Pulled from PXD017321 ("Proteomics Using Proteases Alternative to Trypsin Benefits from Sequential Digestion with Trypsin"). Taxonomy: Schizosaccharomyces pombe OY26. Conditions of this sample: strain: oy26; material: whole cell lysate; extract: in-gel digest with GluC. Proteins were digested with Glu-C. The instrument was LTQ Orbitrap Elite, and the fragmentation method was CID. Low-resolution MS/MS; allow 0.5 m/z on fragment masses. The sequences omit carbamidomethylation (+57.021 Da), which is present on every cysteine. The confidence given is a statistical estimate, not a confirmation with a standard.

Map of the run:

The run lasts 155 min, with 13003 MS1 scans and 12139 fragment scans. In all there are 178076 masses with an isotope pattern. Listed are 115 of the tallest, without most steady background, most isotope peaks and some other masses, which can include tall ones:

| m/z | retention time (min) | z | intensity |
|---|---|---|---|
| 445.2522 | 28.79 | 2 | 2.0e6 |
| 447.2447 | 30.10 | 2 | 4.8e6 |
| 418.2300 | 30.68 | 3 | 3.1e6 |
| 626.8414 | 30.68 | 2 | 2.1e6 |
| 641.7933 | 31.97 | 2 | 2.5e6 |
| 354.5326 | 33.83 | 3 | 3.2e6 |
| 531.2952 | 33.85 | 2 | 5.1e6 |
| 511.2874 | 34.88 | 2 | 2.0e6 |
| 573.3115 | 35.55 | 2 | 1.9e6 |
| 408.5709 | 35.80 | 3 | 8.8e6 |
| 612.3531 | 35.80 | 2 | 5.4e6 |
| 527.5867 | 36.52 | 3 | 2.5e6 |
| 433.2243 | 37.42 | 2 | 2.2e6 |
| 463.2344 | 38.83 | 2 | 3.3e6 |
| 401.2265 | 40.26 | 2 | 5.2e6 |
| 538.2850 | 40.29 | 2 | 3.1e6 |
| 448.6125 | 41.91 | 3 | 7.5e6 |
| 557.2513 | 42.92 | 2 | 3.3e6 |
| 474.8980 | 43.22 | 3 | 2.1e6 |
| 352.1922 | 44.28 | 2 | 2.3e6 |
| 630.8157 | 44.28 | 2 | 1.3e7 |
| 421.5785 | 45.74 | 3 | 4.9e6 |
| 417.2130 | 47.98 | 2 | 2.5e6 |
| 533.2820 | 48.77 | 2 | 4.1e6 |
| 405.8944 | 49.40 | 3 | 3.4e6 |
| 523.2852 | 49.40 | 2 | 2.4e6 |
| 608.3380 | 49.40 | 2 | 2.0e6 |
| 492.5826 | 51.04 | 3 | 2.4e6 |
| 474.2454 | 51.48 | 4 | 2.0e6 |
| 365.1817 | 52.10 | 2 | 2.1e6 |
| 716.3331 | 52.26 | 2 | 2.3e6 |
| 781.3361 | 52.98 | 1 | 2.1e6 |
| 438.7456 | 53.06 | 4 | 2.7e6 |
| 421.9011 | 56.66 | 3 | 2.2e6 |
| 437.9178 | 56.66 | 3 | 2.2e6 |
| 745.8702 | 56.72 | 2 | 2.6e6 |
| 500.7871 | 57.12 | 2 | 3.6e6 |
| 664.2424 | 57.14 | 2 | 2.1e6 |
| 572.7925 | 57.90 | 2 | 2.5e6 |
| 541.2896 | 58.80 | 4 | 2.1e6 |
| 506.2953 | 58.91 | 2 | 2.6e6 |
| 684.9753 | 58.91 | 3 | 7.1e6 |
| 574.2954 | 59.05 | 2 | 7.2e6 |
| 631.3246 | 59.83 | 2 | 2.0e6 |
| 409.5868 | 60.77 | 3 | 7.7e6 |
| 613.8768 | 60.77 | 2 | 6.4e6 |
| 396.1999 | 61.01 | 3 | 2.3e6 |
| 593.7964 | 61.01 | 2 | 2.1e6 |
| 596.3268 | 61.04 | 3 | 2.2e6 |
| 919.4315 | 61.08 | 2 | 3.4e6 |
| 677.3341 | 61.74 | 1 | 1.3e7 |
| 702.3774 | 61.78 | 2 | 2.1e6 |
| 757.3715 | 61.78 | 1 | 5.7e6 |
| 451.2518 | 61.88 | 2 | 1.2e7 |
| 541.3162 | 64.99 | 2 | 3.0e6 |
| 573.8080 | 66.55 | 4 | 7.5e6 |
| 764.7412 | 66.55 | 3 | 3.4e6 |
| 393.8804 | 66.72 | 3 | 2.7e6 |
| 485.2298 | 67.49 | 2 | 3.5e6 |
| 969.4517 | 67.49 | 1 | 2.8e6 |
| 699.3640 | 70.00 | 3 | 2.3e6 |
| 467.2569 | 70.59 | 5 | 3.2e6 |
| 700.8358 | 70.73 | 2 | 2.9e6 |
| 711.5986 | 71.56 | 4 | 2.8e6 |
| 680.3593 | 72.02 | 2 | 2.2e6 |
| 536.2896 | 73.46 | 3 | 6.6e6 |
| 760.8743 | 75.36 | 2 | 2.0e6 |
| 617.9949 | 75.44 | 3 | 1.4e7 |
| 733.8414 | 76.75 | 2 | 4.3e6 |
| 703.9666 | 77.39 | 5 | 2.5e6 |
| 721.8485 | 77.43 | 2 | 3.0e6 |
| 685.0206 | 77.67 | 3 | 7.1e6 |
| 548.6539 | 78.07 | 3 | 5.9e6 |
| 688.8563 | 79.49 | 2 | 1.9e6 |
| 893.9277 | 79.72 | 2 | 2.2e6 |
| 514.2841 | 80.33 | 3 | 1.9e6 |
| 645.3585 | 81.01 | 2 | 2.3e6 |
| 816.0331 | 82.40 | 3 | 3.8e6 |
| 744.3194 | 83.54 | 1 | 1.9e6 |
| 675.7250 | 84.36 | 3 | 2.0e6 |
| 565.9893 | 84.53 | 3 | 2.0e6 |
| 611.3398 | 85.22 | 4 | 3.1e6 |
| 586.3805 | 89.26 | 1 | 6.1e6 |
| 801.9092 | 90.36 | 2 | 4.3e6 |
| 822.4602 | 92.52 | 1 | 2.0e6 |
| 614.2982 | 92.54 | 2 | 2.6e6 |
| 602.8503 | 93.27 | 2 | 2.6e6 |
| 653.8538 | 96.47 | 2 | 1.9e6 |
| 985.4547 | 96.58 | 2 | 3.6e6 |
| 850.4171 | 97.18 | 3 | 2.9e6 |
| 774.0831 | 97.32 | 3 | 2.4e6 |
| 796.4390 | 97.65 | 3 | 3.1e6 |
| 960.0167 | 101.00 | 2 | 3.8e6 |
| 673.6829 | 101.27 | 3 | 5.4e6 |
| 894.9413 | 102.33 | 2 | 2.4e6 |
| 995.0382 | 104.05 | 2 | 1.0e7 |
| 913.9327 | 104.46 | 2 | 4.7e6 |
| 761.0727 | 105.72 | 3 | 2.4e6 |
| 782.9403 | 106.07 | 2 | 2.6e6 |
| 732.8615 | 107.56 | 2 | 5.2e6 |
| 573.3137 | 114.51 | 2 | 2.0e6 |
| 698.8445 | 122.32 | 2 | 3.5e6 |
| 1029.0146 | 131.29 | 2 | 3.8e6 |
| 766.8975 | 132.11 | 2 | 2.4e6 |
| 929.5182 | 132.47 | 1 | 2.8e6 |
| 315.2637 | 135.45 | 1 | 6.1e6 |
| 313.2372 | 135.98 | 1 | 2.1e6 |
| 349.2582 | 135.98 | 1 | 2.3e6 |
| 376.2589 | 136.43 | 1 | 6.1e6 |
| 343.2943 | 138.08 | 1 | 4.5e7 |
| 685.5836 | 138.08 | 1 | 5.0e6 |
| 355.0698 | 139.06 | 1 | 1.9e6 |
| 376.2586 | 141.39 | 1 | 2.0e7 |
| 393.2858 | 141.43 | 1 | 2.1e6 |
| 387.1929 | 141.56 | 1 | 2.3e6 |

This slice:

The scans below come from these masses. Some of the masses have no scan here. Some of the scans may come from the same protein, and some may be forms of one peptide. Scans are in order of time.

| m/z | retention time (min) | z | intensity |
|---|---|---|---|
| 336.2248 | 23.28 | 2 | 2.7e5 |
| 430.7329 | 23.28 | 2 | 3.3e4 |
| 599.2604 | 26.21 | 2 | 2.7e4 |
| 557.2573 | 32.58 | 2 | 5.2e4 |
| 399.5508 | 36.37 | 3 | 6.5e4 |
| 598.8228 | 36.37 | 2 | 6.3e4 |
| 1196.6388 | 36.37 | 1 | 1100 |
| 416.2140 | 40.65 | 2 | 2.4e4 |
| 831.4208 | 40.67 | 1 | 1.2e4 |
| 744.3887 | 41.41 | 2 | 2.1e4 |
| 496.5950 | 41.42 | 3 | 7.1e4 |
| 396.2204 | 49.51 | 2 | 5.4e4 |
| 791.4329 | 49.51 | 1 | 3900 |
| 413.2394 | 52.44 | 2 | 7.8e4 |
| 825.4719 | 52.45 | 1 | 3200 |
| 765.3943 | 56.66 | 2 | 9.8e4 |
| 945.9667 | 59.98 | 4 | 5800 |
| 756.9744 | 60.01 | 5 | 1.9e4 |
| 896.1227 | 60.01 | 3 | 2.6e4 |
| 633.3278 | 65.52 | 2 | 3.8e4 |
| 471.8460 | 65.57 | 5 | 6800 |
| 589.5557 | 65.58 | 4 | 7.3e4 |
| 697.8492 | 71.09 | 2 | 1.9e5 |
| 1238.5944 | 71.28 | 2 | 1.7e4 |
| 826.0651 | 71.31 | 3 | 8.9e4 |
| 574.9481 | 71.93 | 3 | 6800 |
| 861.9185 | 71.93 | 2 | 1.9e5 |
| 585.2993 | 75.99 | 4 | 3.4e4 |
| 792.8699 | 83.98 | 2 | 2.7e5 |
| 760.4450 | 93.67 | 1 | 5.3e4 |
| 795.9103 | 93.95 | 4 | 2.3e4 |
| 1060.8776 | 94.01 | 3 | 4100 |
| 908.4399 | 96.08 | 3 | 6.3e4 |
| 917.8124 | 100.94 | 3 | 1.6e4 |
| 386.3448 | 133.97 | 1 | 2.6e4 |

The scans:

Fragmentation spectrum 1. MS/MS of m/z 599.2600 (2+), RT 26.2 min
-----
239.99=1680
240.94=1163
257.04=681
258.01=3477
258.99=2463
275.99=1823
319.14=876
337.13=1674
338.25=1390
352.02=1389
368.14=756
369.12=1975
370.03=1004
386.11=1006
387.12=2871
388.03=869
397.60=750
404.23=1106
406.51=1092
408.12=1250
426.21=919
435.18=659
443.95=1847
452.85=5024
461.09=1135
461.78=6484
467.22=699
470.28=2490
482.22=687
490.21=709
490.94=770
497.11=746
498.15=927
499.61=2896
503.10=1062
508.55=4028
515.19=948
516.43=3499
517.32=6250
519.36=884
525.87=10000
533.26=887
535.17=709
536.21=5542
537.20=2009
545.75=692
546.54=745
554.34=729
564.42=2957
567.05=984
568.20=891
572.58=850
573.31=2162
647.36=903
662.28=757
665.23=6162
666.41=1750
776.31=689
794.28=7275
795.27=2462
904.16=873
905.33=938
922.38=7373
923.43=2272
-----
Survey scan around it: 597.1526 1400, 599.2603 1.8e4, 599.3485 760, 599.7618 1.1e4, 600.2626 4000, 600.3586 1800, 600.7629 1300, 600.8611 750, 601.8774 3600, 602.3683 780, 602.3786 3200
Fragment ions:
275.99 y2+
319.14 b3-H2O+
337.13 b3+
386.11 y3-H2O+
387.12 y3-NH3+
388.03 y3-NH3+ isotope
397.60 b7++
404.23 y3+
408.12 b4+
461.78 b8++
515.19 y4-H2O+
525.87 b9++
533.26 y4+
536.21 b5+
537.20 b5+ isotope
662.28 y5+
665.23 b6+
666.41 b6+ isotope
776.31 b7-H2O+
794.28 b7+
795.27 b7+ isotope
905.33 b8-NH3+
922.38 b8+
923.43 b8+ isotope
Assignment: AQHAQEEQQE
Conf.: 99%
Protein: Meiotically up-regulated protein C8C9.04 (SPAC8C9.04, O14273)

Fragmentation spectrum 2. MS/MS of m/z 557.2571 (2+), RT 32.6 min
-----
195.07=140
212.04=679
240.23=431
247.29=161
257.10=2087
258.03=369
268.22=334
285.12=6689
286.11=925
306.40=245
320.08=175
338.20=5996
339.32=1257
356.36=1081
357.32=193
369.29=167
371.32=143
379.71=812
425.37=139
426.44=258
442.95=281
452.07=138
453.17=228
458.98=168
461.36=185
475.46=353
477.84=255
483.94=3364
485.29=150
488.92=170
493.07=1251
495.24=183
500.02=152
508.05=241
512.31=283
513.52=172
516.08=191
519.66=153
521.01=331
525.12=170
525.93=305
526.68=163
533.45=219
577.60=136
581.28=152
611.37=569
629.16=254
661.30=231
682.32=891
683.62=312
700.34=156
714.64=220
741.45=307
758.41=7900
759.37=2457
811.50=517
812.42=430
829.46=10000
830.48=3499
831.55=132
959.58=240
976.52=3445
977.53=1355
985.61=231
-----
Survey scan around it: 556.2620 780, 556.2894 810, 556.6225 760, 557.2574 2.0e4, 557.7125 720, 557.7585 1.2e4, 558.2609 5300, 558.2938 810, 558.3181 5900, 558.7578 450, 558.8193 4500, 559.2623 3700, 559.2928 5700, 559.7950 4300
Fragment ions:
257.10 a2+
268.22 b2-NH3+
285.12 b2+
338.20 b3-H2O+
356.36 b3+
357.32 b3+ isotope
379.71 y6++
453.17 b4+
483.94 b8++
661.30 y5+
741.45 y6-NH3+
758.41 y6+
759.37 y6+ isotope
811.50 y7-H2O+
829.46 y7+
830.48 y7+ isotope
959.58 y8-NH3+
976.52 y8+
977.53 y8+ isotope
Assignment: HFAPQRNDE
Conf.: 99%
Protein: Meiotically up-regulated protein C8C9.04 (SPAC8C9.04, O14273)

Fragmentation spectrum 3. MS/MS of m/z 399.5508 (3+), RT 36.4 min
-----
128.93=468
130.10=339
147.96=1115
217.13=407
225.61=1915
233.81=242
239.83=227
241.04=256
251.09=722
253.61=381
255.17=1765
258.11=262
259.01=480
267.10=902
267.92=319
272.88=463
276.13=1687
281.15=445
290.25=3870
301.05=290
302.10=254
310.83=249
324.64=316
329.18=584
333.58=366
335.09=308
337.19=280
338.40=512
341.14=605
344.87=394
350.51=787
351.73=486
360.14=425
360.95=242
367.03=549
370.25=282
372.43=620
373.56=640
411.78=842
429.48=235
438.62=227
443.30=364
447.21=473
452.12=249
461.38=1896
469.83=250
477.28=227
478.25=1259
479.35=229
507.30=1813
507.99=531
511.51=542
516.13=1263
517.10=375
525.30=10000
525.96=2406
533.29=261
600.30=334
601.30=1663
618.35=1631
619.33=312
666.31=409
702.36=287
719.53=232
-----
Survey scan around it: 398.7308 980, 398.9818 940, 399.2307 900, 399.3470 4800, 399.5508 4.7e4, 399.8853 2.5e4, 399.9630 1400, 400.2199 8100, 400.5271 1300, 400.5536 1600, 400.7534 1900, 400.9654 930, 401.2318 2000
Fragment ions:
147.96 y1+
251.09 b2+
258.11 y2-H2O+
276.13 y2+
290.25 b5++
360.14 y6++
411.78 b7++
461.38 b8++
478.25 b4+
479.35 b4+ isotope
525.30 b9++
601.30 y5-NH3+
618.35 y5+
619.33 y5+ isotope
666.31 b6+
Assignment: IHQVTSRVQE
Conf.: 99%
Protein: Meiotically up-regulated protein C8C9.04 (SPAC8C9.04, O14273)

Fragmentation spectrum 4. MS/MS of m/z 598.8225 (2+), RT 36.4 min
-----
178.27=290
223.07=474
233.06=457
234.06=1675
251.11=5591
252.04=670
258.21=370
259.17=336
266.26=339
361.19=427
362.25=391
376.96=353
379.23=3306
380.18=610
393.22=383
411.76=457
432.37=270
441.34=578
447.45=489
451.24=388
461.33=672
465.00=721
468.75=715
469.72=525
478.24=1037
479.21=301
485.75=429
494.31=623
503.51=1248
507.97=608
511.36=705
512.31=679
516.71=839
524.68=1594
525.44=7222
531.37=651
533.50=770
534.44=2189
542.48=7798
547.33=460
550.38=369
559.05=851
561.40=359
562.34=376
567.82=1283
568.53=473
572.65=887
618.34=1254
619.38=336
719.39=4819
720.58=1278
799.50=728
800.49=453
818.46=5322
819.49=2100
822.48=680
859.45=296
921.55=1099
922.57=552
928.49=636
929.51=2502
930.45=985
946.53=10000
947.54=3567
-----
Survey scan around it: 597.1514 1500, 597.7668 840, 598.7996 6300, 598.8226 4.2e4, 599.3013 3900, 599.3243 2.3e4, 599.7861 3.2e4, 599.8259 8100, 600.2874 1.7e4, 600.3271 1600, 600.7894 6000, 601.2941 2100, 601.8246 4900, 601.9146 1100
Same neutral mass as scan 3, in a different charge state and at about the same time. Recurring here: scan 3's b2+, b4+, b9++ and y5+.
Fragment ions:
233.06 b2-H2O+
251.11 b2+
258.21 y2-H2O+
361.19 b3-H2O+
379.23 b3+
380.18 b3+ isotope
478.24 b4+
479.21 b4+ isotope
525.44 b9++
531.37 y4+
542.48 y9++
561.40 b5-H2O+
562.34 b5-NH3+
618.34 y5+
619.38 y5+ isotope
719.39 y6+
720.58 y6+ isotope
818.46 y7+
819.49 y7+ isotope
822.48 b7+
921.55 b8+
922.57 b8+ isotope
928.49 y8-H2O+
929.51 y8-NH3+
930.45 y8-NH3+ isotope
946.53 y8+
947.54 y8+ isotope
Assignment: IHQVTSRVQE
Conf.: 99%
Protein: Meiotically up-regulated protein C8C9.04 (SPAC8C9.04, O14273)

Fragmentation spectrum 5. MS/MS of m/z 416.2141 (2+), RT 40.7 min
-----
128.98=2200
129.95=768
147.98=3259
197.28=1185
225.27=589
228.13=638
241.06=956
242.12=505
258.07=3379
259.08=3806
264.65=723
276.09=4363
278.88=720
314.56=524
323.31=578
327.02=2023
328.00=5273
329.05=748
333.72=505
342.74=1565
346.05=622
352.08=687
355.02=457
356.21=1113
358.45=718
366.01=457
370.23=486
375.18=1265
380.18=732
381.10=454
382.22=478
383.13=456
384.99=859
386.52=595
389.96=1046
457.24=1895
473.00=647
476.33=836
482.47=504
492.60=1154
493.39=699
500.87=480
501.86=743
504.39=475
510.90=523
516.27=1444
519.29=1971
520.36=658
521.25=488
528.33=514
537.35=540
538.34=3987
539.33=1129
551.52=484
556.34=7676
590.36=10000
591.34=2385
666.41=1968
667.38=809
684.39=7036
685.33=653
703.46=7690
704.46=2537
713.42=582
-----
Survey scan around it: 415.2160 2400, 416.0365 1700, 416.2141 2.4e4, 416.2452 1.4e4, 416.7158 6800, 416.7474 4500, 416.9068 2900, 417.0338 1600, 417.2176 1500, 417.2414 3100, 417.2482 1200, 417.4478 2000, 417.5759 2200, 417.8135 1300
Fragment ions:
147.98 y1+
228.13 b2+
258.07 y2-H2O+
259.08 y2-NH3+
276.09 y2+
356.21 b3+
375.18 y3+
457.24 b4+
476.33 y4+
528.33 a5+
538.34 b5-H2O+
556.34 b5+
666.41 b6-H2O+
684.39 b6+
685.33 b6+ isotope
Assignment: VQQTVQE
Conf.: 99%
Protein: Meiotically up-regulated protein C8C9.04 (SPAC8C9.04, O14273)

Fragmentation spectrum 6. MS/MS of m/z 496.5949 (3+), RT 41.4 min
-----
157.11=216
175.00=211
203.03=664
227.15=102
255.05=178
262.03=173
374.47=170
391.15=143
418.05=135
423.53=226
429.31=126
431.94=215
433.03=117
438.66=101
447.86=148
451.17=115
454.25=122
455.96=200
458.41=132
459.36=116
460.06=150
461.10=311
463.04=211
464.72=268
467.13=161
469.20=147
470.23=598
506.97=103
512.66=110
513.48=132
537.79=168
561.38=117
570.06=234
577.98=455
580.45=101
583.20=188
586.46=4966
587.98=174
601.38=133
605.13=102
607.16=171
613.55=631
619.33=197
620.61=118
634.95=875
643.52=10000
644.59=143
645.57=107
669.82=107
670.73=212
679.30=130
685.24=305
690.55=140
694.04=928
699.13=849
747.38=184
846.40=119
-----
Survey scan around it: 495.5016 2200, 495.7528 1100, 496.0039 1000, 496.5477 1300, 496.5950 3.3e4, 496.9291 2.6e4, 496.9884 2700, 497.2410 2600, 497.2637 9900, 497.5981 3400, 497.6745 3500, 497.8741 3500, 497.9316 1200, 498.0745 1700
Fragment ions:
175.00 a2+
203.03 b2+
463.04 y12+++
586.46 y10++
643.52 y11++
670.73 b12++
694.04 y12++
Assignment: TTNPDIVKQTKNE
Conf.: 99%
Protein: Meiotically up-regulated protein C8C9.04 (SPAC8C9.04, O14273)

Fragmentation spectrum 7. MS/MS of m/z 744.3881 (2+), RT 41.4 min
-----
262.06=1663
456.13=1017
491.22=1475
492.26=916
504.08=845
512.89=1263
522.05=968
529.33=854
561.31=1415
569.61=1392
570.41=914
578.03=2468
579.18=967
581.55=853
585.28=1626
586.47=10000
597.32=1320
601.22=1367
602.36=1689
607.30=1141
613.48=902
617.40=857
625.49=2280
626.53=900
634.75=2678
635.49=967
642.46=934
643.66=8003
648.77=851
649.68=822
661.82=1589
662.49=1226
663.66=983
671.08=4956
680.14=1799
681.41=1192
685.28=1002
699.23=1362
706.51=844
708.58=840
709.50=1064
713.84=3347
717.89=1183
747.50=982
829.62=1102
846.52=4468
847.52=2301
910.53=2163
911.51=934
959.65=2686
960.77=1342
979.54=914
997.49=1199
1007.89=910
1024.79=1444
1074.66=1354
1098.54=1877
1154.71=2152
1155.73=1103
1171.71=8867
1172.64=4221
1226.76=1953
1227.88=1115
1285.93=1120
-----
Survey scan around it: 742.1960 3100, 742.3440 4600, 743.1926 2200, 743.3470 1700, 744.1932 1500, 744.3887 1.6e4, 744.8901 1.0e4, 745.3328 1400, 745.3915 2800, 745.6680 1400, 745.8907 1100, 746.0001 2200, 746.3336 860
Same neutral mass as scan 6, at another charge and at about the same time. Recurring here: that scan's b12++, y10++ and y11++.
Fragment ions:
262.06 y2+
491.22 y4+
529.33 b5+
586.47 y10++
602.36 y5-NH3+
642.46 b6+
643.66 y11++
671.08 b12++
747.50 y6+
846.52 y7+
847.52 y7+ isotope
959.65 y8+
960.77 y8+ isotope
979.54 b9-H2O+
997.49 b9+
1074.66 y9+
1098.54 b10+
1171.71 y10+
1172.64 y10+ isotope
1226.76 b11+
1227.88 b11+ isotope
Assignment: TTNPDIVKQTKNE
Conf.: 99%
Protein: Meiotically up-regulated protein C8C9.04 (SPAC8C9.04, O14273)

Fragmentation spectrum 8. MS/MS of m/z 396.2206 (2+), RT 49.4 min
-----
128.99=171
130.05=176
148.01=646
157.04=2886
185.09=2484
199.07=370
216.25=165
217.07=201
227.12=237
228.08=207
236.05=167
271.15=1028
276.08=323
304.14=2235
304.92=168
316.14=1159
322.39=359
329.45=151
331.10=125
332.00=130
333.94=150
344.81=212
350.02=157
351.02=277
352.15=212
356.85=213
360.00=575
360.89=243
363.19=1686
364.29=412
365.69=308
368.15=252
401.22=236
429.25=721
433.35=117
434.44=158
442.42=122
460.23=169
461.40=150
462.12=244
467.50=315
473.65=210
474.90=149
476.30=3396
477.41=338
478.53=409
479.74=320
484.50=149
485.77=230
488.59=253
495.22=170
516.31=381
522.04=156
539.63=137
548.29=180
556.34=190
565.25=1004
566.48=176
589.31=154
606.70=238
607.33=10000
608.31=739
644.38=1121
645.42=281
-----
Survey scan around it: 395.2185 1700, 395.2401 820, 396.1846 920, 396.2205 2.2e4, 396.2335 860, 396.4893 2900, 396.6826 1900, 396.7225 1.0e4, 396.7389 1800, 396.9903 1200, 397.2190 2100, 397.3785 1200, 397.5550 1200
Fragment ions:
148.01 y1+
157.04 a2+
185.09 b2+
276.08 y2+
304.14 y5++
316.14 b3+
363.19 y3+
364.29 y3+ isotope
401.22 a4+
429.25 b4+
476.30 y4+
477.41 y4+ isotope
516.31 b5+
607.33 y5+
608.31 y5+ isotope
644.38 b6+
645.42 b6+ isotope
Assignment: AIMISKE
Conf.: 99%
Protein: Meiotically up-regulated protein C8C9.04 (SPAC8C9.04, O14273)

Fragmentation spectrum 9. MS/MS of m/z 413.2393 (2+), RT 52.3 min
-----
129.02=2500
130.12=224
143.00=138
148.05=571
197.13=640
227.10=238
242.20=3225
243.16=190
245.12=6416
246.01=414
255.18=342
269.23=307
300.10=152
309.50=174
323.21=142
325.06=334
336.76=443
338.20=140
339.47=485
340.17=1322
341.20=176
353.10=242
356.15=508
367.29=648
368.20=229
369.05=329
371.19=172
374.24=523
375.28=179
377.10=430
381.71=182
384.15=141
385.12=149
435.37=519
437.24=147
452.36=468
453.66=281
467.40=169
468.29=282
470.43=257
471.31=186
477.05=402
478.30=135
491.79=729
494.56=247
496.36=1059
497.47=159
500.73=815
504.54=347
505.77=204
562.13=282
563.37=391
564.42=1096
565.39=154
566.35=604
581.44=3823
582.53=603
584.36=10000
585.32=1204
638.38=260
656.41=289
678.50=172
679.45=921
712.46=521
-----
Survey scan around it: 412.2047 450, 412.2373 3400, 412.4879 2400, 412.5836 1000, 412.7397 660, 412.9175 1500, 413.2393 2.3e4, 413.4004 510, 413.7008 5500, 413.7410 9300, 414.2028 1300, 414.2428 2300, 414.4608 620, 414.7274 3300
Fragment ions:
148.05 y1+
242.20 b2+
245.12 y2+
356.15 y3-H2O+
374.24 y3+
375.28 y3+ isotope
435.37 b4-NH3+
452.36 b4+
563.37 b5-H2O+
564.42 b5-NH3+
565.39 b5-NH3+ isotope
566.35 y5-H2O+
581.44 b5+
582.53 b5+ isotope
584.36 y5+
585.32 y5+ isotope
678.50 b6+
712.46 y6+
Assignment: LKPIEPE
Conf.: 98%
Protein: Meiotically up-regulated protein C8C9.04 (SPAC8C9.04, O14273)

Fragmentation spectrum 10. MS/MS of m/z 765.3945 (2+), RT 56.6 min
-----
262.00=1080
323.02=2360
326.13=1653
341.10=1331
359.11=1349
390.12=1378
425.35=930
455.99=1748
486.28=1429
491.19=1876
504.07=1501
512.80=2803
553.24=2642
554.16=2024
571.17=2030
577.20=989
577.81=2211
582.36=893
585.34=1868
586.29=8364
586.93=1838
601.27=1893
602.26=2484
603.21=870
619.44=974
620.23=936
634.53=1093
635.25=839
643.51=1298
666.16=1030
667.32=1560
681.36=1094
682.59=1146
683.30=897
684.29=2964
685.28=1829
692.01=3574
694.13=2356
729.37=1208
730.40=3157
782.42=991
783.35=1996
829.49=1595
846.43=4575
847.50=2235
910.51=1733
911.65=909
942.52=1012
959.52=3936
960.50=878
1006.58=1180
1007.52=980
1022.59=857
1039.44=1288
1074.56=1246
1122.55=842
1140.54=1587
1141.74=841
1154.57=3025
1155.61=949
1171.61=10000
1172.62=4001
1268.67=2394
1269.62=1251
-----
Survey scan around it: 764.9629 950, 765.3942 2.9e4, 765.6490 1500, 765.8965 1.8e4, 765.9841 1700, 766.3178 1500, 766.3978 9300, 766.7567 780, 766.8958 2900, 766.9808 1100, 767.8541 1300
Compared with scan 6, this peptide measures about 42.01 Da heavier. Recurring here: that scan's y10++ and y11++. Moved by the same mass, divided by the ion's charge: that scan's b12++ to 692.01.
Fragment ions:
262.00 y2+
341.10 b3-H2O+
359.11 b3+
390.12 y3+
491.19 y4+
553.24 b5-H2O+
571.17 b5+
586.29 y10++
601.27 y5-H2O+
602.26 y5-NH3+
603.21 y5-NH3+ isotope
643.51 y11++
667.32 b6-NH3+
684.29 b6+
692.01 b12++
729.37 y6-H2O+
783.35 b7+
846.43 y7+
847.50 y7+ isotope
942.52 y8-NH3+
959.52 y8+
960.50 y8+ isotope
1039.44 b9+
1074.56 y9+
1122.55 b10-H2O+
1140.54 b10+
1154.57 y10-NH3+
1155.61 y10-NH3+ isotope
1171.61 y10+
1172.62 y10+ isotope
1268.67 b11+
1269.62 b11+ isotope
Assignment: [+42.0106]-TTNPDIVKQTKNE
Conf.: 99%
Protein: Meiotically up-regulated protein C8C9.04 (SPAC8C9.04, O14273)

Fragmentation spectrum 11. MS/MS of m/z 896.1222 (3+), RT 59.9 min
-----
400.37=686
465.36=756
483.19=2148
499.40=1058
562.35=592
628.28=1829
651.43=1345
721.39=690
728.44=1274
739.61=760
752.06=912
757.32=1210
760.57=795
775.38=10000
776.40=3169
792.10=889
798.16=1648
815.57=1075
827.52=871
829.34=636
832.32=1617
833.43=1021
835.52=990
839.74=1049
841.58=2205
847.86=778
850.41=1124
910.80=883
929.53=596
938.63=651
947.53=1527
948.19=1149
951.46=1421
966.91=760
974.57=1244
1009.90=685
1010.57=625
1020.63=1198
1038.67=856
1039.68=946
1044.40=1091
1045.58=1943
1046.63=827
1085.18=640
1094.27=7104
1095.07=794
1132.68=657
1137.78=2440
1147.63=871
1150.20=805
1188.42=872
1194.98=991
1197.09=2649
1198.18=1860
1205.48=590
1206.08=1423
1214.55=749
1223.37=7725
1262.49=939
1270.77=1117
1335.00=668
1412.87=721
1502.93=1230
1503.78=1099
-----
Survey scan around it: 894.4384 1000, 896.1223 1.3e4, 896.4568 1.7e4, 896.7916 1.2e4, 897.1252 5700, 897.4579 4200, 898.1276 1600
Fragment ions:
483.19 b5-NH3+
651.43 b7-NH3+
752.06 y15++
775.38 y7+
776.40 y7+ isotope
850.41 b9-H2O+ or y17-H2O++
947.53 b20-H2O++
951.46 b10-H2O+
966.91 y19++
974.57 y9+
1009.90 y20++
1038.67 b11-H2O+
1039.68 b22-H2O++ or b11-NH3+
1045.58 y10+
1046.63 y10+ isotope
1085.18 y22-H2O++
1094.27 y22++
1132.68 y11+
1137.78 y23++
1194.98 y24++
1206.08 b25++
1223.37 y25++
1502.93 y15+
1503.78 y15+ isotope
Assignment: QLGNSPASITSKPATTSAAQPSSKVEE
Conf.: 99%
Protein: Meiotically up-regulated protein C8C9.04 (SPAC8C9.04, O14273)

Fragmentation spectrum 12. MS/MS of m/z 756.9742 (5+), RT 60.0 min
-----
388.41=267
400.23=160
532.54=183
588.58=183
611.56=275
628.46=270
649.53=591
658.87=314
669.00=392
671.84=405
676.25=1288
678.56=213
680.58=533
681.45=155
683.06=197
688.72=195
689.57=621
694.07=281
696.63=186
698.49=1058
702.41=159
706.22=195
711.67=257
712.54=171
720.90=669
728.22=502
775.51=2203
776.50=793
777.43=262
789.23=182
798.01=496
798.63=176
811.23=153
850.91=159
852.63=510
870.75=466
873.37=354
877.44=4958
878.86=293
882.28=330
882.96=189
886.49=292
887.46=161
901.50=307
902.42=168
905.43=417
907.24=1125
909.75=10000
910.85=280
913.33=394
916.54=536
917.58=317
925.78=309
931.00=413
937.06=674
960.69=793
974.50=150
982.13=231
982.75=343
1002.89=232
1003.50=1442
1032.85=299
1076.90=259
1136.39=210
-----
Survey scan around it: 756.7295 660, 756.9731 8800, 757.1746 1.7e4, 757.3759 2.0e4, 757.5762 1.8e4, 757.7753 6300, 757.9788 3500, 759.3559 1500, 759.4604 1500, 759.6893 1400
Fragment ions:
775.51 y7+
776.50 y7+ isotope
907.24 b26-NH3+++ or b26-H2O+++
909.75 y18++
982.13 b18++
Assignment: HFAPQRNDEQLGNSPASITSKPATTSAAQPSSKVEE
Conf.: 90%
Protein: Meiotically up-regulated protein C8C9.04 (SPAC8C9.04, O14273)

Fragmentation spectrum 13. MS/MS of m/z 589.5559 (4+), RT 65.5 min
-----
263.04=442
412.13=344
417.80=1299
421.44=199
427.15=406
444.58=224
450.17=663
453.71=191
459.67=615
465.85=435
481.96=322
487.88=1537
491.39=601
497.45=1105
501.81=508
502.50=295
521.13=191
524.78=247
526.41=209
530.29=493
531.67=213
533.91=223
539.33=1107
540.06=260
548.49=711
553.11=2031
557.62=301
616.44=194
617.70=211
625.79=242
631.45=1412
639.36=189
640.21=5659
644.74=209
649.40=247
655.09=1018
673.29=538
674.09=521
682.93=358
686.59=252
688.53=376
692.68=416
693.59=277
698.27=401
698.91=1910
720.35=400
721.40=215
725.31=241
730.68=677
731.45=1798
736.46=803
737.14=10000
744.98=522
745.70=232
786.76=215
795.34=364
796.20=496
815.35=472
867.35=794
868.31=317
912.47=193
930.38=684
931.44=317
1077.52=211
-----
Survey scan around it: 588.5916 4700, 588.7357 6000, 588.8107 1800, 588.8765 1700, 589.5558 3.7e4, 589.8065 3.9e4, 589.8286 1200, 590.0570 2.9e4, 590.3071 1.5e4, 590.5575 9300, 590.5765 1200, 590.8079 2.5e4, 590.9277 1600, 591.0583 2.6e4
Fragment ions:
263.04 y2+
497.45 b12+++
526.41 b4+
539.33 y9++
640.21 b10++
655.09 b16+++
688.53 b11++
737.14 b18+++ or y18-H2O+++
744.98 b12++
867.35 y7+
868.31 y7+ isotope
1077.52 y9+
Assignment: QRIKSNFKYIPLTKEDMDE
Conf.: 99%
Protein: Uncharacterized oxidoreductase C26F1.07 (SPAC26F1.07, Q10494)

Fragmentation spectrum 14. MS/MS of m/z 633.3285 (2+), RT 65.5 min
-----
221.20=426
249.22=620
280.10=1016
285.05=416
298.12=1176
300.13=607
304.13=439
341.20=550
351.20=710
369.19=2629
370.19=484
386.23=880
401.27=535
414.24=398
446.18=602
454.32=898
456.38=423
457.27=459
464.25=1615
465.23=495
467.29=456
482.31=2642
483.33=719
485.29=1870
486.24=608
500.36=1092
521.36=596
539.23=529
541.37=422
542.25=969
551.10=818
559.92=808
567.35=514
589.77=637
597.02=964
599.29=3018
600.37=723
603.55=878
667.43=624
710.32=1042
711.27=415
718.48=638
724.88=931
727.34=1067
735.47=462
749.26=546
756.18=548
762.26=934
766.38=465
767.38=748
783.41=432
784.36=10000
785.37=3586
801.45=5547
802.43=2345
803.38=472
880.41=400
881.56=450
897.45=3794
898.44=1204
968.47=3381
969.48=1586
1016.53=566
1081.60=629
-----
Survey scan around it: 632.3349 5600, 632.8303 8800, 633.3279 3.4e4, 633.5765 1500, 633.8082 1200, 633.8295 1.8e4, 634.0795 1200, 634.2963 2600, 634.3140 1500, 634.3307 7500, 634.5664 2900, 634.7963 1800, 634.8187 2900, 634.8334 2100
Fragment ions:
280.10 b3-H2O+
285.05 y2+
298.12 b3+
300.13 y6++
341.20 a4+
351.20 b4-H2O+
369.19 b4+
370.19 b4+ isotope
386.23 y3+
454.32 a5+
464.25 b5-H2O+
467.29 y4-H2O+
482.31 b5+
483.33 b5+ isotope
485.29 y4+
486.24 y4+ isotope
521.36 b6-H2O+
539.23 b6+
541.37 y11++
542.25 y5+
559.92 b12++
589.77 y12++
599.29 y6+
600.37 y6+ isotope
667.43 b7+
710.32 y7-NH3+
711.27 y7-NH3+ isotope
727.34 y7+
766.38 y8-H2O+
767.38 y8-NH3+
784.36 y8+
785.37 y8+ isotope
897.45 y9+
898.44 y9+ isotope
968.47 y10+
969.48 y10+ isotope
1081.60 y11+
Assignment: SPIALGQGGVTHE
Conf.: 99%
Protein: Meiotically up-regulated protein C8C9.04 (SPAC8C9.04, O14273)

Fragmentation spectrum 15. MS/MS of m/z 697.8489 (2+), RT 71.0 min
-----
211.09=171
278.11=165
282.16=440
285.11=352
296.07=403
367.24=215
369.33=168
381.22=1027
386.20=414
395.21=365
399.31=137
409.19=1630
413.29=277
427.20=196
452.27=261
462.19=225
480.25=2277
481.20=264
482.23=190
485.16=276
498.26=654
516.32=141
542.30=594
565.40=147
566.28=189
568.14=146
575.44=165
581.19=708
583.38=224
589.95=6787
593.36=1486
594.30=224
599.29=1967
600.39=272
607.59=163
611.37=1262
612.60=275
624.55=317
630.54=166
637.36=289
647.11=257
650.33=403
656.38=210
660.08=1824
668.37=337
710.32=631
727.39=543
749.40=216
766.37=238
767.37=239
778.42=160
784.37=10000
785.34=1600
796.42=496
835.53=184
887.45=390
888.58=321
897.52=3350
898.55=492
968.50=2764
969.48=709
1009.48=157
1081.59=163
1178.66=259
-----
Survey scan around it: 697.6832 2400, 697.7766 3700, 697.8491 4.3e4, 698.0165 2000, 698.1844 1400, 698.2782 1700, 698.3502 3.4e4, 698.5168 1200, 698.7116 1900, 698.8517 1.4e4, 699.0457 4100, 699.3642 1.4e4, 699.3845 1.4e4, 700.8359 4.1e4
Against scan 14, the neutral mass is about 129.04 Da heavier. Recurring here: scan 14's y3+, y5+, y6+, y7+, y8+, y9+, y10+ and y12++. Shifted by that mass: that scan's b3+ to 427.20 (b4+ here), b4+ to 498.26 (b5+ here), b5+ to 611.37 (b6+ here), b6+ to 668.37 (b7+ here), b7+ to 796.42 (b8+ here).
Fragment ions:
285.11 y2+
296.07 b3-H2O+
386.20 y3+
409.19 b4-H2O+
427.20 b4+
480.25 b5-H2O+
481.20 b5-H2O+ isotope
498.26 b5+
542.30 y5+
583.38 a6+
589.95 y12++
593.36 b6-H2O+
599.29 y6+
600.39 y6+ isotope
611.37 b6+
650.33 b7-H2O+
668.37 b7+
710.32 y7-NH3+
727.39 y7+
766.37 y8-H2O+
767.37 y8-NH3+
778.42 b8-H2O+
784.37 y8+
785.34 y8+ isotope
796.42 b8+
897.52 y9+
898.55 y9+ isotope
968.50 y10+
969.48 y10+ isotope
1178.66 y12+
Assignment: ESPIALGQGGVTHE
Conf.: 99%
Protein: Meiotically up-regulated protein C8C9.04 (SPAC8C9.04, O14273)

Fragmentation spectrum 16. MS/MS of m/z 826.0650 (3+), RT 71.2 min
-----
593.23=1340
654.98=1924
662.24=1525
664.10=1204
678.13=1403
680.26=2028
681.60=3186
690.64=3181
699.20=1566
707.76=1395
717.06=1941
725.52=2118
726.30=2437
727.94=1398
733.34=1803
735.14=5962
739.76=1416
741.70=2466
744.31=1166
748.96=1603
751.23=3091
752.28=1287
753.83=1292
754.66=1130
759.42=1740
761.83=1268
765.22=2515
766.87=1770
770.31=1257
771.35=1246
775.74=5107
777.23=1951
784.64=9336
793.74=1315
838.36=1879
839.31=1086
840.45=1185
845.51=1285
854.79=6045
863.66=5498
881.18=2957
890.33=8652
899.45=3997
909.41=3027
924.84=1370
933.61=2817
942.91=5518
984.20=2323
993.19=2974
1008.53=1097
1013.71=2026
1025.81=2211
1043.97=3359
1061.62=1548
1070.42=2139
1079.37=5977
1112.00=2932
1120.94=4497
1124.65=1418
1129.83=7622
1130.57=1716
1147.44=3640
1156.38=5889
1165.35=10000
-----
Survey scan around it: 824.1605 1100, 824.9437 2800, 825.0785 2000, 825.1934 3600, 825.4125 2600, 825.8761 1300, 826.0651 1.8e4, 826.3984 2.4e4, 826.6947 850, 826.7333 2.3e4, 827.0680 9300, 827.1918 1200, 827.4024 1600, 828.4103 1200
Fragment ions:
593.23 y6+
662.24 y7-H2O+
664.10 b6-H2O+ or b13++
680.26 y7+
699.20 b14++
735.14 b15++
751.23 y8+
752.28 y8+ isotope
784.64 b16++
838.36 y9+
839.31 y9+ isotope
863.66 b18++
881.18 b8+
909.41 y10+
942.91 b20++
993.19 b21++
1008.53 y11+
1043.97 b22++
1079.37 y12+
1129.83 b24++
1165.35 b25++
Assignment: INTTHDQAAATTTAAVASASTTATAE
Conf.: 99%
Protein: Meiotically up-regulated protein C8C9.04 (SPAC8C9.04, O14273)

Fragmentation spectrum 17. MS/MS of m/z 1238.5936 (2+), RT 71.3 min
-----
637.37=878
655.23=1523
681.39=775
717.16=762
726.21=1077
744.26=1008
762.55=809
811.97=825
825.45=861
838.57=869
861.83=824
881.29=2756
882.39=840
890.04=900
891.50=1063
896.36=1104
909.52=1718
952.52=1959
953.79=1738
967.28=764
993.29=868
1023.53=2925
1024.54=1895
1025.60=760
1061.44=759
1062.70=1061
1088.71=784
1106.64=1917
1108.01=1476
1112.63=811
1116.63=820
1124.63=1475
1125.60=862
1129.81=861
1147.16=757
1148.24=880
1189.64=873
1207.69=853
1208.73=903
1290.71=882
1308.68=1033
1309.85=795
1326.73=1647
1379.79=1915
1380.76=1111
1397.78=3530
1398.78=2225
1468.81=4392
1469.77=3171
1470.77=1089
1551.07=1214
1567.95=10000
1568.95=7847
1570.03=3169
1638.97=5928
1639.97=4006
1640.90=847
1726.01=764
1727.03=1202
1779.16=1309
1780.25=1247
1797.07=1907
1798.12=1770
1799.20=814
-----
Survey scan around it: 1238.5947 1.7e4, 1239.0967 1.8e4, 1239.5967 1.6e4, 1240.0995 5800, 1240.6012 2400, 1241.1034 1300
Same neutral mass as scan 16, at another charge and at about the same time. Shared peaks include scan 16's b21++, b24++, y9+ and y10+.
Fragment ions:
838.57 y9+
891.50 y10-H2O+
909.52 y10+
952.52 b9+
993.29 b21++
1023.53 b10+
1024.54 b10+ isotope
1106.64 b11-H2O+
1124.63 b11+
1125.60 b11+ isotope
1129.81 b24++
1207.69 b12-H2O+
1208.73 b12-NH3+
1308.68 b13-H2O+
1309.85 b13-H2O+ isotope
1326.73 b13+
1379.79 b14-H2O+
1397.78 b14+
1398.78 b14+ isotope
1468.81 b15+
1469.77 b15+ isotope
1567.95 b16+
1568.95 b16+ isotope
1638.97 b17+
1639.97 b17+ isotope
1726.01 b18+
1797.07 b19+
1798.12 b19+ isotope
Assignment: INTTHDQAAATTTAAVASASTTATAE
Conf.: 99%
Protein: Meiotically up-regulated protein C8C9.04 (SPAC8C9.04, O14273)

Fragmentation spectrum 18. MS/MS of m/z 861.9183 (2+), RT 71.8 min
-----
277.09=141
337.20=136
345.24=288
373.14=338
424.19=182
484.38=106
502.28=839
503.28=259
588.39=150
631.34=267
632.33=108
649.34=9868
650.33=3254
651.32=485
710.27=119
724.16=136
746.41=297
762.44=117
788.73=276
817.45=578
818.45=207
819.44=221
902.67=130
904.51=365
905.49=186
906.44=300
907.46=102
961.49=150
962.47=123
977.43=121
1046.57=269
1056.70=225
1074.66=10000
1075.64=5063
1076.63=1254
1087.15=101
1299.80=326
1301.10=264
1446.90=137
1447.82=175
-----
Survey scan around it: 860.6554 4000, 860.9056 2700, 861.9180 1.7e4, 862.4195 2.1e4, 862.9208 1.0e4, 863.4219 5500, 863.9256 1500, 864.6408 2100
Fragment ions:
424.19 y3+
588.39 b6+
649.34 y6+
650.33 y6+ isotope
746.41 b8+
762.44 y7+
817.45 b9+
818.45 b9+ isotope
819.44 y8+
904.51 b10+
905.49 b10+ isotope
906.44 y9+
907.46 y9+ isotope
961.49 b11+
1056.70 b12-H2O+
1074.66 b12+
1075.64 b12+ isotope
1299.80 b15+
Assignment: ATTSARASASGIPGAFEE
Conf.: 99%
Protein: Meiotically up-regulated protein C8C9.04 (SPAC8C9.04, O14273)

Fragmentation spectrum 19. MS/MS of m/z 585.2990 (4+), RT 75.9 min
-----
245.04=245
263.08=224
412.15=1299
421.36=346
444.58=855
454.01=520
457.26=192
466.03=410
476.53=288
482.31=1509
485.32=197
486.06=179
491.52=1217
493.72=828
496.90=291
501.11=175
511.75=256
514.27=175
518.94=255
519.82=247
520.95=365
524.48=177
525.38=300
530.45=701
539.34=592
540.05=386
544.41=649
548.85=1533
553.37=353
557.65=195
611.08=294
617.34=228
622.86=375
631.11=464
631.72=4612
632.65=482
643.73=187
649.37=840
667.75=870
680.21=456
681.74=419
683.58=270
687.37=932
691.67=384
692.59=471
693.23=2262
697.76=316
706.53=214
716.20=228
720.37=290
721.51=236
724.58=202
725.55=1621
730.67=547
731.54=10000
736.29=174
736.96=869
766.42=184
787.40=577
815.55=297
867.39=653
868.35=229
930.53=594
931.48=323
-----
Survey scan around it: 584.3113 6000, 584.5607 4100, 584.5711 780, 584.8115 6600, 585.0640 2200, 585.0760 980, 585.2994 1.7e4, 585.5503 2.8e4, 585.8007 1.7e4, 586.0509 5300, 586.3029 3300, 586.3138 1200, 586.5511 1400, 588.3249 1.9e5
Compared with scan 13, the neutral mass is about 17.03 Da lighter. The peaks in common include that scan's y2+, y7+ and y9++. Moved by the same mass, divided by the ion's charge: that scan's b10++ to 631.72, b12+++ to 491.52, b16+++ to 649.37.
Fragment ions:
245.04 y2-H2O+
263.08 y2+
491.52 b12+++
493.72 b8++
539.34 y9++
631.72 b10++
649.37 b16+++
731.54 b18+++
867.39 y7+
868.35 y7+ isotope
Assignment: [-17.0265]-QRIKSNFKYIPLTKEDMDE
Conf.: 98%
Protein: Uncharacterized oxidoreductase C26F1.07 (SPAC26F1.07, Q10494)

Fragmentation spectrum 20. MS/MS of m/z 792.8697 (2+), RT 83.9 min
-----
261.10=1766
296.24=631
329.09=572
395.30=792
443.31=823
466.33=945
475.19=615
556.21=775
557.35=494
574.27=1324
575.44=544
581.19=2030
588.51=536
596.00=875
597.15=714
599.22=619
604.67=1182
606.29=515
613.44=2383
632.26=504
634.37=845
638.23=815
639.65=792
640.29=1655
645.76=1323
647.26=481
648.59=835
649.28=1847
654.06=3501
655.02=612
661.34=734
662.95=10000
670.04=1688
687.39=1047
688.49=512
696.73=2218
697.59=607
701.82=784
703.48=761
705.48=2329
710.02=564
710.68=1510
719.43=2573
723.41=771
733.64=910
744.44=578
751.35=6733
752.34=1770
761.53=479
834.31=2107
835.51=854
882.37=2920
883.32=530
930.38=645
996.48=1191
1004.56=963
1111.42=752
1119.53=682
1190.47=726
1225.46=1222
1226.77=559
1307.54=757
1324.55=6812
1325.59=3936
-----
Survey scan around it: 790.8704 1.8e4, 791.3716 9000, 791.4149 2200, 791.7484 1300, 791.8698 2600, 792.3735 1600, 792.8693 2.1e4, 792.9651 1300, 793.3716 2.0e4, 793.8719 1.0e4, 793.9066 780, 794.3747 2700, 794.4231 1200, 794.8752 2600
Fragment ions:
261.10 y2+
296.24 b3+
395.30 b4+
466.33 b5+
556.21 b11++
581.19 b6+
613.44 b12++
638.23 b7+
662.95 b13++
703.48 y6+
719.43 b14++
723.41 a8+
751.35 b8+
752.34 b8+ isotope
834.31 y7+
835.51 y7+ isotope
882.37 b9+
883.32 b9+ isotope
930.38 y8-NH3+
996.48 b10+
1004.56 y9+
1111.42 b11+
1119.53 y10+
1190.47 y11+
1225.46 b12+
1307.54 b13-NH3+
1324.55 b13+
1325.59 b13+ isotope
Assignment: SHAVADGIMNDNVLE
Conf.: 99%
Protein: Meiotically up-regulated protein C8C9.04 (SPAC8C9.04, O14273)

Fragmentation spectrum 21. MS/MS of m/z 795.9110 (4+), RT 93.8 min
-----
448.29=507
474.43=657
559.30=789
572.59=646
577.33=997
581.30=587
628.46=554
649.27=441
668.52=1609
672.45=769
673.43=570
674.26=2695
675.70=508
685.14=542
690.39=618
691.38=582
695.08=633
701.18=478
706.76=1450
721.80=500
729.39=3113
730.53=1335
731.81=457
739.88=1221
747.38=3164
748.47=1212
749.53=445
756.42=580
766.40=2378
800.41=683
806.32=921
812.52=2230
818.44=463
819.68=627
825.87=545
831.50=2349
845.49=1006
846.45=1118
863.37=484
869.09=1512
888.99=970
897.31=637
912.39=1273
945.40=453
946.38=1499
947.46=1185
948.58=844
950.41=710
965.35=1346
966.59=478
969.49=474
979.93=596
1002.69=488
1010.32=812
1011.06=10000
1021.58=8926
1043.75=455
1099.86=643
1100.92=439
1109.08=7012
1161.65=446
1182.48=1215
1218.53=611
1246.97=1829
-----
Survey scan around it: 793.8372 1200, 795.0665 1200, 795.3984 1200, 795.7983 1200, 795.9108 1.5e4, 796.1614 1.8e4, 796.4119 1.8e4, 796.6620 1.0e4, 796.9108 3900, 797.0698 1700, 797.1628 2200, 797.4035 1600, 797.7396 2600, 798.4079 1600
Fragment ions:
448.29 y4+
559.30 y5-H2O+
577.33 y5+
674.26 b18+++
690.39 y6+
706.76 b19+++
729.39 y7-H2O+
730.53 y7-H2O+ isotope
747.38 y7+
748.47 y7+ isotope
800.41 y8-H2O+
818.44 y8+
831.50 b23+++
845.49 b15++
869.09 b24+++
888.99 b16++
946.38 b17++
965.35 y9+
1021.58 b28+++
1109.08 b20++
1161.65 y11+
1182.48 b21++
Assignment: INSIGIRARFNQATFSNEPVFAGLEDGRT
Conf.: 99%
Protein: Uncharacterized oxidoreductase C26F1.07 (SPAC26F1.07, Q10494)

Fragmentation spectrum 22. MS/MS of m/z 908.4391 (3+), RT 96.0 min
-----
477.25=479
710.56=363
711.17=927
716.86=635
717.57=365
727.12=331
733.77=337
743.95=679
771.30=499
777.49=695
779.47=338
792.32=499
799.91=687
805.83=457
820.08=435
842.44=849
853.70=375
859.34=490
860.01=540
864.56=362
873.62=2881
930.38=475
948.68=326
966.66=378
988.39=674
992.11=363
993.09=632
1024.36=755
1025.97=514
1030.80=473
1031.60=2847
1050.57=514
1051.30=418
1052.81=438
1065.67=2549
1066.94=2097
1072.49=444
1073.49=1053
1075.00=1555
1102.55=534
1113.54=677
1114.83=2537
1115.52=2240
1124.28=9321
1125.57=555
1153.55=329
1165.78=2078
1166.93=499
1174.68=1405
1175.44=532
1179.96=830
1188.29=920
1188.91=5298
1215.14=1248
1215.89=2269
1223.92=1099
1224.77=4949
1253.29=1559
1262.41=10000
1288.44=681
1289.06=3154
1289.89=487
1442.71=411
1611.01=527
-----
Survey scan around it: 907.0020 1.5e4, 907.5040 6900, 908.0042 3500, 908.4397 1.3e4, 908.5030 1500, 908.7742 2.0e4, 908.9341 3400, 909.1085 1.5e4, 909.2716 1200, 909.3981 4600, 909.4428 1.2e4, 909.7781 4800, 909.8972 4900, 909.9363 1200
Fragment ions:
805.83 b15++
873.62 y16++
1065.67 b20-H2O++
1066.94 y20++
1075.00 b20++
1113.54 y10+
1124.28 y21++ or b21++
1165.78 b22-H2O++
1174.68 b22++
1179.96 y22-H2O++
1188.91 y22++
1215.14 b23-H2O++
1223.92 b23++
1253.29 y23-H2O++
1262.41 y23++
1289.06 b24++
Assignment: TVFEDASDIPHADVIPHTTTVTVEE
Conf.: 99%
Protein: Meiotically up-regulated protein C8C9.04 (SPAC8C9.04, O14273)

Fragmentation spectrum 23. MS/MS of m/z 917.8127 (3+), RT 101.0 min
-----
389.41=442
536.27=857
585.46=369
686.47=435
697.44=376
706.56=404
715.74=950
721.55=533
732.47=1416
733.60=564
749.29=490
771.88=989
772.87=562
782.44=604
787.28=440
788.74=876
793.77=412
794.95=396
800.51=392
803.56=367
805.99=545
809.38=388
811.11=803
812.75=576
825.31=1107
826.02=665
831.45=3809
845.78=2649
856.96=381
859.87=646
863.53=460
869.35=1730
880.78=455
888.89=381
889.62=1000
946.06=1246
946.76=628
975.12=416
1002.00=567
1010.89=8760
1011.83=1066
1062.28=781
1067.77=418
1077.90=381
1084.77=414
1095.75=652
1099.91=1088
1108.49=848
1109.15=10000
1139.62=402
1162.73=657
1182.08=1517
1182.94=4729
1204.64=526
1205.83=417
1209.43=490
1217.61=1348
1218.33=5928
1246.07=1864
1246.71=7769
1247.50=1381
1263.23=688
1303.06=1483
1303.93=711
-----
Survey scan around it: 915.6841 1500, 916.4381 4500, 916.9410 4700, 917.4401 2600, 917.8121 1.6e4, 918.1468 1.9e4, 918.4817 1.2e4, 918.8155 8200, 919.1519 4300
Compared with scan 21, this peptide measures about 429.20 Da lighter. Shared peaks include scan 21's b15++, b16++, b17++, b21++ and b23+++. Shifted by that mass: that scan's y9+ to 536.27 (y5+ here), y11+ to 732.47 (y7+ here).
Fragment ions:
536.27 y5+
721.55 b13++
732.47 y7+
733.60 y7+ isotope
771.88 b14++
788.74 b21+++
825.31 b8+ or b23-H2O+++
831.45 b23+++
845.78 b15++
888.89 b16++
946.06 b17++
1010.89 b18++
1108.49 b20++
1162.73 y21++
1182.08 b21++
1217.61 b22++
1246.07 b23++
1303.06 b24++
Assignment: INSIGIRARFNQATFSNEPVFAGLE
Conf.: 99%
Protein: Uncharacterized oxidoreductase C26F1.07 (SPAC26F1.07, Q10494)

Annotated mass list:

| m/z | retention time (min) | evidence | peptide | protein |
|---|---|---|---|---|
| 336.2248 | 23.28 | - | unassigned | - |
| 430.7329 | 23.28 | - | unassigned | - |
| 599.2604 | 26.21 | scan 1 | AQHAQEEQQE | SPAC8C9.04 |
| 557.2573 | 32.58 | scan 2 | HFAPQRNDE | SPAC8C9.04 |
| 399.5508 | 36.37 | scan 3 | IHQVTSRVQE | SPAC8C9.04 |
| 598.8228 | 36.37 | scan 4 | IHQVTSRVQE | SPAC8C9.04 |
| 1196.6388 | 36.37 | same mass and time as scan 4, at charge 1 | IHQVTSRVQE | SPAC8C9.04 |
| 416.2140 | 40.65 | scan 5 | VQQTVQE | SPAC8C9.04 |
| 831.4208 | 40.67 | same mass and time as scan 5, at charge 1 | VQQTVQE | SPAC8C9.04 |
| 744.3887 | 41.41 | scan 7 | TTNPDIVKQTKNE | SPAC8C9.04 |
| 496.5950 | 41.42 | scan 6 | TTNPDIVKQTKNE | SPAC8C9.04 |
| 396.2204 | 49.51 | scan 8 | AIMISKE | SPAC8C9.04 |
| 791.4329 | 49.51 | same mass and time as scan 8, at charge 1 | AIMISKE | SPAC8C9.04 |
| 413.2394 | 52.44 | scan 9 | LKPIEPE | SPAC8C9.04 |
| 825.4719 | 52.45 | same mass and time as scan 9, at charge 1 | LKPIEPE | SPAC8C9.04 |
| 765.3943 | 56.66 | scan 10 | [+42.0106]-TTNPDIVKQTKNE | SPAC8C9.04 |
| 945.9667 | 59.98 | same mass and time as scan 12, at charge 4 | HFAPQRNDEQLGNSPASITSKPATTSAAQPSSKVEE | SPAC8C9.04 |
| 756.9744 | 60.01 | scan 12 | HFAPQRNDEQLGNSPASITSKPATTSAAQPSSKVEE | SPAC8C9.04 |
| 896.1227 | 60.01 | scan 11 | QLGNSPASITSKPATTSAAQPSSKVEE | SPAC8C9.04 |
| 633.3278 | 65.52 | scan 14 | SPIALGQGGVTHE | SPAC8C9.04 |
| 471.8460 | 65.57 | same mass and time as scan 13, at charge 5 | QRIKSNFKYIPLTKEDMDE | SPAC26F1.07 |
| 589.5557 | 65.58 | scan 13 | QRIKSNFKYIPLTKEDMDE | SPAC26F1.07 |
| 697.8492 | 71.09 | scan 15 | ESPIALGQGGVTHE | SPAC8C9.04 |
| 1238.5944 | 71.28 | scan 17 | INTTHDQAAATTTAAVASASTTATAE | SPAC8C9.04 |
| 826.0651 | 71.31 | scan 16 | INTTHDQAAATTTAAVASASTTATAE | SPAC8C9.04 |
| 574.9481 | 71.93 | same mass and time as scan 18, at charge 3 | ATTSARASASGIPGAFEE | SPAC8C9.04 |
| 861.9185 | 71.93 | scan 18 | ATTSARASASGIPGAFEE | SPAC8C9.04 |
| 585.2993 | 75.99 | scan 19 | [-17.0265]-QRIKSNFKYIPLTKEDMDE | SPAC26F1.07 |
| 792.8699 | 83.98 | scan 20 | SHAVADGIMNDNVLE | SPAC8C9.04 |
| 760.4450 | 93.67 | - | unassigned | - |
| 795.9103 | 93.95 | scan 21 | INSIGIRARFNQATFSNEPVFAGLEDGRT | SPAC26F1.07 |
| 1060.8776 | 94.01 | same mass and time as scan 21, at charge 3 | INSIGIRARFNQATFSNEPVFAGLEDGRT | SPAC26F1.07 |
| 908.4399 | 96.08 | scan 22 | TVFEDASDIPHADVIPHTTTVTVEE | SPAC8C9.04 |
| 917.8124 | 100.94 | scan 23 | INSIGIRARFNQATFSNEPVFAGLE | SPAC26F1.07 |
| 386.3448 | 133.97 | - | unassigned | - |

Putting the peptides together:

- Scans 1, 2, 3, 4, 5, 6, 7, 8, 9, 10, 11, 12, 14, 15, 16, 17, 18, 20 and 22: 15 peptides of Meiotically up-regulated protein C8C9.04 (SPAC8C9.04, O14273). These scans cover residues 2-24, 81-90, 184-219, 239-293 and 303-366 of its 647 residues.
- Scans 13, 19, 21 and 23: 3 peptides of Uncharacterized oxidoreductase C26F1.07 (SPAC26F1.07, Q10494). These scans cover residues 274-321 of its 321 residues.